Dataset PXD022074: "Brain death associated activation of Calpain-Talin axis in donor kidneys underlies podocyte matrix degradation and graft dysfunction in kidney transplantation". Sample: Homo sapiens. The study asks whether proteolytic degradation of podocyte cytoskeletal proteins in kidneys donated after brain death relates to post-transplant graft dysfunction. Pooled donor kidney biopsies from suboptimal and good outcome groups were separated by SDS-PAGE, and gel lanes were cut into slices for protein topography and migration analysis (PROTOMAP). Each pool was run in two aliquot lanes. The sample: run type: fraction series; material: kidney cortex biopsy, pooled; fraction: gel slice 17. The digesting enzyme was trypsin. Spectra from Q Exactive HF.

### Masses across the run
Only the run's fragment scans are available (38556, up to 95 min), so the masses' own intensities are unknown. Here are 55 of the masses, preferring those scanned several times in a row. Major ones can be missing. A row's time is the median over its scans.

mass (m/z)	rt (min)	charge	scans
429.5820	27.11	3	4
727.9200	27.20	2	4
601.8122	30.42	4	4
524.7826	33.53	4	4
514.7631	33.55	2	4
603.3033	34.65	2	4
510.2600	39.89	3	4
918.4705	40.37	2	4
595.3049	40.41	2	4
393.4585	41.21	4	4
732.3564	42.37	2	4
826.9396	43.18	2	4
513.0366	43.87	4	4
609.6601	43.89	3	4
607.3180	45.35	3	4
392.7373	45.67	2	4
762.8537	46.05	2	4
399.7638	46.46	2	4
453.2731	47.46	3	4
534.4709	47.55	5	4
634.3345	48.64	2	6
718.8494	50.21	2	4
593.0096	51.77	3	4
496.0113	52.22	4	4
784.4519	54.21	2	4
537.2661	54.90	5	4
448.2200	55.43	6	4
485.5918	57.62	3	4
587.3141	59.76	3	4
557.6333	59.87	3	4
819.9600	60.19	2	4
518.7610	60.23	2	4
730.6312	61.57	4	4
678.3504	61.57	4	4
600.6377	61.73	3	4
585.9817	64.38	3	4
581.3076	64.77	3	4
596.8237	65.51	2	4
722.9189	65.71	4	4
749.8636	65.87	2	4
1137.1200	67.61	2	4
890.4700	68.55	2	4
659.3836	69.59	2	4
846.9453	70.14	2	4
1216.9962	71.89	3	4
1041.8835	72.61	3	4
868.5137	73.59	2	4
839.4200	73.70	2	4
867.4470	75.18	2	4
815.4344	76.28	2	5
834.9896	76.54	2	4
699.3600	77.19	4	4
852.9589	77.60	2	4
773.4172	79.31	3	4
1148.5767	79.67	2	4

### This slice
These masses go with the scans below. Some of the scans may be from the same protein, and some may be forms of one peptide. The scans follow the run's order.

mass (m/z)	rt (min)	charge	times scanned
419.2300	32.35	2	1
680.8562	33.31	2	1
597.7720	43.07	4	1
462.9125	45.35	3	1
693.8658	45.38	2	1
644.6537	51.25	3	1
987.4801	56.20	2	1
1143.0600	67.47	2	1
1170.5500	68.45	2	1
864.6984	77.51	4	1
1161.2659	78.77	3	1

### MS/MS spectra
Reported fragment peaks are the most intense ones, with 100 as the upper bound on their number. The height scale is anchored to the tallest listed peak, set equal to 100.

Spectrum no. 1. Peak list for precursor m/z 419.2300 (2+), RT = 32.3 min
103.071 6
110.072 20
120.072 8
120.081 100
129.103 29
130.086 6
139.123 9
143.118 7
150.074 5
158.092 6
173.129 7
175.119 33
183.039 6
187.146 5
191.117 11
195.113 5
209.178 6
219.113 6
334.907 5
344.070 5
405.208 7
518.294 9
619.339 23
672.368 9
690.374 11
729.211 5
Labelled peaks: y1 175.119, y3 405.208, y4 518.294, y5 619.339, y6 690.374, b2 219.113, y1-NH3 158.092, y6-H2O 672.368, a2 191.117, imm(F) 120.081
Putative peptide: FATLTER
Estimated probability: 90%

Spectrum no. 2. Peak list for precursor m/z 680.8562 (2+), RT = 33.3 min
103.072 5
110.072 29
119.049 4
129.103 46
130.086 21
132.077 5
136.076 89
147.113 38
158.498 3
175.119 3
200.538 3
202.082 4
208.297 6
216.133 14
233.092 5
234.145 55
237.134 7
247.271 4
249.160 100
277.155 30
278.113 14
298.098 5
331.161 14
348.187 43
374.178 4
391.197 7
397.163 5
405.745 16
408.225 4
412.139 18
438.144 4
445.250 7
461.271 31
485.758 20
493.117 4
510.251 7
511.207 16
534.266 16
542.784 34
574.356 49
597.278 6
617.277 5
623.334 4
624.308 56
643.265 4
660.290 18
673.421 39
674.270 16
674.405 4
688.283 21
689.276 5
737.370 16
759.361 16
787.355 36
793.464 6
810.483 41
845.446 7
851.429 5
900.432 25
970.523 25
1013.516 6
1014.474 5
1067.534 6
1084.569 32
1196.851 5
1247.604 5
Labelled peaks: y1 147.113, y2 234.145, y3 348.187, y4 461.271, y5 574.356, y6 673.421, y7 810.483, y7++ 405.745, y8 970.523, y8++ 485.758, y9 1084.569, y9++ 542.784, y10 1247.604, y10++ 624.308, b2 277.155, b3 391.197, b5 688.283, b6 787.355, b7 900.432, b8 1013.516, y1-H2O 129.103, y1-NH3 130.086, y2-H2O 216.133, y3-NH3 331.161, y7-NH3 793.464, y9-NH3 1067.534, y9-NH3++ 534.266, b3-NH3 374.178, a2 249.160, a5 660.290, a6 759.361, internal NS 202.082, internal HV 237.134, internal YN 278.113, internal C[+57.0215]H 298.098, internal C[+57.0215]HV 397.163, internal NC[+57.0215]H 412.139, internal YNC[+57.0215] 438.144, internal C[+57.0215]HVL 510.251, internal NC[+57.0215]HV 511.207, imm(H) 110.072, imm(Y) 136.076
Putative peptide: IYNC[+57.0215]HVLLNSK
Estimated probability: 99%

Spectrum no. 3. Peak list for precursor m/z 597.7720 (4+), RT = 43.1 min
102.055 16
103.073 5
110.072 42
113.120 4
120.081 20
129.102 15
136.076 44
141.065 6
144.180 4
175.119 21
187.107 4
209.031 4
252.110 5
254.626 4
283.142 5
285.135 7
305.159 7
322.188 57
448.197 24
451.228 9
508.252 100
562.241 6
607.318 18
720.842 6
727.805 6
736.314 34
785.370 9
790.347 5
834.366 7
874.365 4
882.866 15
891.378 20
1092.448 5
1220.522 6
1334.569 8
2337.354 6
Labelled peaks: y1 175.119, y2 322.188, y3 451.228, y4 508.252, y4++ 254.626, y5 607.318, y2-NH3 305.159, a2 283.142, internal SV 187.107, imm(E) 102.055, imm(F) 120.081, imm(Y) 136.076
Putative peptide: YFYNQEESVRFDSDVGEFR as its M+1 isotope
Estimated probability: 75%
Competing matches: YFYN[+0.9840]QEESVRFDSDVGEFR 10%
The 1 Da shift has two readings: isotope or deamidation.

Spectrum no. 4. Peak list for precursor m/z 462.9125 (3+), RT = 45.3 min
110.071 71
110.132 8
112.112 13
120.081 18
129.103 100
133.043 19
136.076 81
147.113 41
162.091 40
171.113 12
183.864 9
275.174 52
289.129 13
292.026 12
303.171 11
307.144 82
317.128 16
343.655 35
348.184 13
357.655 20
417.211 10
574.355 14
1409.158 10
Relative to scan 2, the neutral mass is about 26.02 Da heavier. Recurring here: scan 2's y1, y3 and y5. Shifted by that mass: scan 2's b2 to 303.171, b3 to 417.211.
Labelled peaks: y1 147.113, y3 348.184, y5 574.355, b2 303.171, b3 417.211, b5++ 357.655, y1-H2O 129.103, a1 112.112, a2 275.174, imm(H) 110.071, imm(C(cam)) 133.043, imm(Y) 136.076
Putative peptide: [+26.0157]-IYNC[+57.0215]HVLLNSK
Estimated probability: 85%

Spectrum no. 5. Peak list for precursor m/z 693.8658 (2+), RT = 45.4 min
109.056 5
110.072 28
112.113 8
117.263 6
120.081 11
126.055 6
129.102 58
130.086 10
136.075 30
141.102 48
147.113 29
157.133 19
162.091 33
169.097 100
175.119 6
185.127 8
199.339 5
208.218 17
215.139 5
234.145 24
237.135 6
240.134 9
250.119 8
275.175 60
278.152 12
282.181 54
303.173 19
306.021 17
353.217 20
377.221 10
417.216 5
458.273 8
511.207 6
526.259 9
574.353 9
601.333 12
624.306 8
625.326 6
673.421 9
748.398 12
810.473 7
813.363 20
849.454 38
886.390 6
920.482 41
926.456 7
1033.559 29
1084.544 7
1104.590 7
The same neutral mass as scan 4, in a different charge state and at about the same time. Shared peaks include that scan's b2, b3, y1 and y5.
Labelled peaks: y1 147.113, y2 234.145, y5 574.353, y6 673.421, y7 810.473, y9 1084.544, y10++ 624.306, b2 303.173, b3 417.216, b6 813.363, b7 926.456, y1-H2O 129.102, y1-NH3 130.086, a1 112.113, a2 275.175, internal NC[+57.0215]HV 511.207, imm(H) 110.072, imm(Y) 136.075
Putative peptide: [+26.0157]-IYNC[+57.0215]HVLLNSK
Estimated probability: 90%

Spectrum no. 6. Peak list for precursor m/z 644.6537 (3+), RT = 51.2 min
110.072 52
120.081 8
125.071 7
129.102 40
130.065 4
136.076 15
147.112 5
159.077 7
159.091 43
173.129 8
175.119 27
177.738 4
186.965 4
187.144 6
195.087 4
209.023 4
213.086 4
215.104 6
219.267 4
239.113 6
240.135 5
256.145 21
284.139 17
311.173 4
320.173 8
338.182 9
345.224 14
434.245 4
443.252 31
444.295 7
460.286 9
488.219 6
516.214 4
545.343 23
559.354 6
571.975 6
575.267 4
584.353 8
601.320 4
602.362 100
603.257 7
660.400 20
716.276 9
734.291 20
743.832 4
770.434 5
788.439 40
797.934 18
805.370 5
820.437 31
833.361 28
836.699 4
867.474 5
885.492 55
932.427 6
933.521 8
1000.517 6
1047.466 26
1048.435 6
Labelled peaks: y1 175.119, y3 345.224, y4 444.295, y5 545.343, y6 602.362, y7 788.439, y8 885.492, y8++ 443.252, y9 1000.517, b2 159.077, b5 516.214, b6 603.257, b7 734.291, b8 833.361, b9 932.427, b10 1047.466, y6-H2O 584.353, y7-H2O 770.434, y8-H2O 867.474, y8-H2O++ 434.245, b7-H2O 716.276, a8 805.370, internal GH 195.087, internal DP 213.086, internal VD 215.104, internal PW-CO 256.145, internal PW 284.139, imm(H) 110.072, imm(Y) 136.076, imm(W) 159.091
Putative peptide: ASYGHSMVVDPWGTVVAR
Estimated probability: 99%
Probable second peptide in the scan: SLHTLFGDKLC[+57.0215]TVATLR (3+, m/z 644.68): b3 338.182, y4 460.286, y5 559.354, y6 660.400, y7 820.437, y8 933.521

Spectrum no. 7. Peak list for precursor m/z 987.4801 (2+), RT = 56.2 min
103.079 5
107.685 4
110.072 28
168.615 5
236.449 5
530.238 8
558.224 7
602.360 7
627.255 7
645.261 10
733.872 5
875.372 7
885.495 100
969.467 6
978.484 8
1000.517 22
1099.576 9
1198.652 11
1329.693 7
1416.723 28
Labelled peaks: y6 602.360, y8 885.495, y9 1000.517, y10 1099.576, y11 1198.652, y12 1329.693, y13 1416.723, b5 558.224, b6 645.261, b8 875.372, b6-H2O 627.255, a5 530.238, imm(H) 110.072
Putative peptide: [+42.0106]-ASYGHSMVVDPWGTVVAR
Estimated probability: 35%

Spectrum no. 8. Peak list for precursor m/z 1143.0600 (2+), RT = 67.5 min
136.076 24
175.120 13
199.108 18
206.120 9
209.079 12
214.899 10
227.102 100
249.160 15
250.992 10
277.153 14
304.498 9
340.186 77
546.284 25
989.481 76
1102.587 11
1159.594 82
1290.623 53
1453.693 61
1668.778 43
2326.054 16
Labelled peaks: none made
Putative peptide: no confident match

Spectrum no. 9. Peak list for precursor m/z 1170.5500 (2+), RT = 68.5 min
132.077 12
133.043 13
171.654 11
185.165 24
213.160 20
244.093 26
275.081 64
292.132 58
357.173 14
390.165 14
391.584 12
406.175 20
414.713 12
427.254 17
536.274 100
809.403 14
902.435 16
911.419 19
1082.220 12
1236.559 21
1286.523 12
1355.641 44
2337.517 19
Labelled peaks: none made
Putative peptide: none found

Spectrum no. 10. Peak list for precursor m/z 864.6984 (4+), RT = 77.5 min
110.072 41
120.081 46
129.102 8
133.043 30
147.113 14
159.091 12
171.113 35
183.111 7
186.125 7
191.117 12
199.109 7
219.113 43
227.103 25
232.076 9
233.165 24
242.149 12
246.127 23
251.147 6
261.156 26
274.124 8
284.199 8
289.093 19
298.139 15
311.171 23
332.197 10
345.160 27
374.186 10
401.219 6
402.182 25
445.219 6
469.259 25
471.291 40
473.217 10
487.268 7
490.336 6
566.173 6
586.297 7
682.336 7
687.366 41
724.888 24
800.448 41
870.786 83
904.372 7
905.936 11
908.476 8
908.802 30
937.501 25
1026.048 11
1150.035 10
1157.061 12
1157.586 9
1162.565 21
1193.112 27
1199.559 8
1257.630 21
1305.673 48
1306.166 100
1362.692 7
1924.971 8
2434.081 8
Labelled peaks: y1 147.113, y3 261.156, y5 471.291, y7 687.366, y8 800.448, y9 937.501, y9++ 469.259, y14++ 724.888, y19++ 1026.048, y24++ 1305.673, y24+++ 870.786, y25+++ 908.476, b2 171.113, b3 242.149, b4 402.182, b6 586.297, y1-H2O 129.102, y2-H2O 186.125, a4 374.186, internal AF-CO 191.117, internal PE-CO 199.109, internal AF 219.113, internal PE 227.103, internal AC[+57.0215] 232.076, internal C[+57.0215]L-CO 246.127, internal C[+57.0215]L 274.124, internal PEA 298.139, internal LAF 332.197, internal AC[+57.0215]L 345.160, imm(H) 110.072, imm(F) 120.081, imm(C(cam)) 133.043, y24++ M+1 1306.166
Putative peptide: LGAC[+57.0215]LAFLPEAFDFIARDPAETLHLSEPLGGK
Estimated probability: 90%

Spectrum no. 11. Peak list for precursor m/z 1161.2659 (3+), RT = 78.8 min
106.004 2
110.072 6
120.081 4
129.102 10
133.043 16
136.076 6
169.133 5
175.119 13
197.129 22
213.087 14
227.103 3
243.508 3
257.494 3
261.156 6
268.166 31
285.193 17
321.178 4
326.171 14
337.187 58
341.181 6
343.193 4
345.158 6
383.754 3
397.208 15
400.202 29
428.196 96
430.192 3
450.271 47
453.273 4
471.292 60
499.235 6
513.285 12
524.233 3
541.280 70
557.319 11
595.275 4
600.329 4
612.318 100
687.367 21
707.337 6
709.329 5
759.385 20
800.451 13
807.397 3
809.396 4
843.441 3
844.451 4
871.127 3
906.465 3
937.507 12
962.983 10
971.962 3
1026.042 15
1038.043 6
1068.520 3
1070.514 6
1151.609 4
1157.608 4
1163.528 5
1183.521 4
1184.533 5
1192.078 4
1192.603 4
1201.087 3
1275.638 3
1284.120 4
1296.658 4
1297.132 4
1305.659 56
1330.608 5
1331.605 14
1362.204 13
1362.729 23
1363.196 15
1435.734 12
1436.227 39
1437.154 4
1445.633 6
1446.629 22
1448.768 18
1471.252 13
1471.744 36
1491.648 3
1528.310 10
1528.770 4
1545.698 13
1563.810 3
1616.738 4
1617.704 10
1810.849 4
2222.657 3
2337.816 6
Compared with scan 10, the neutral mass is about 26.01 Da heavier. Shared peaks include scan 10's y3, y5, y7, y8, y9, y19++ and y24++. Shifted by that mass: scan 10's b2 to 197.129, b3 to 268.166, b4 to 428.196, b6 to 612.318.
Labelled peaks: y3 261.156, y5 471.292, y6 600.329, y7 687.367, y8 800.451, y9 937.507, y14 1448.768, y15 1563.810, y19++ 1026.042, y22++ 1192.603, y24++ 1305.659, y25++ 1362.204, y26++ 1435.734, y27++ 1471.252, b2 197.129, b3 268.166, b4 428.196, b5 541.280, b6 612.318, b7 759.385, y1-H2O 129.102, y24-H2O++ 1296.658, a2 169.133, a4 400.202, a5 513.285, internal DP 213.087, internal PE 227.103, internal AC[+57.0215]L 345.158, internal EPLG 397.208, imm(H) 110.072, imm(F) 120.081, imm(C(cam)) 133.043, y26++ M+1 1436.227, y27++ M+1 1471.744
Putative peptide: [+26.0157]-LGAC[+57.0215]LAFLPEAFDFIARDPAETLHLSEPLGGK
Estimated probability: 90%

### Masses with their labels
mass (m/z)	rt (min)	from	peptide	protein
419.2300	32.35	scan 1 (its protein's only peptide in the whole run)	FATLTER	PEX2 (rests on one peptide)
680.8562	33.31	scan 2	IYNC[+57.0215]HVLLNSK	NIT1
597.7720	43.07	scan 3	YFYNQEESVRFDSDVGEFR as its M+1 isotope (uncertain)	HLA-DRB1
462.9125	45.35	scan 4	[+26.0157]-IYNC[+57.0215]HVLLNSK	NIT1
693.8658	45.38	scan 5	[+26.0157]-IYNC[+57.0215]HVLLNSK	NIT1
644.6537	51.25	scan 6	ASYGHSMVVDPWGTVVAR	NIT1
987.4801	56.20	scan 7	[+42.0106]-ASYGHSMVVDPWGTVVAR (only a guess)	NIT1, if the peptide is right
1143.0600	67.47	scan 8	not assigned	-
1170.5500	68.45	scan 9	not assigned	-
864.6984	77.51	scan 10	LGAC[+57.0215]LAFLPEAFDFIARDPAETLHLSEPLGGK	NIT1
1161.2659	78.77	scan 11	[+26.0157]-LGAC[+57.0215]LAFLPEAFDFIARDPAETLHLSEPLGGK	NIT1

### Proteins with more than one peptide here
- Scans 2, 4, 5, 6, 10 and 11: 3 peptides of Deaminated glutathione amidase (NIT1, Q86X76). These scans cover residues 77-108, 142-152 and 267-284 of its 327 residues. Scan 7 may belong here too.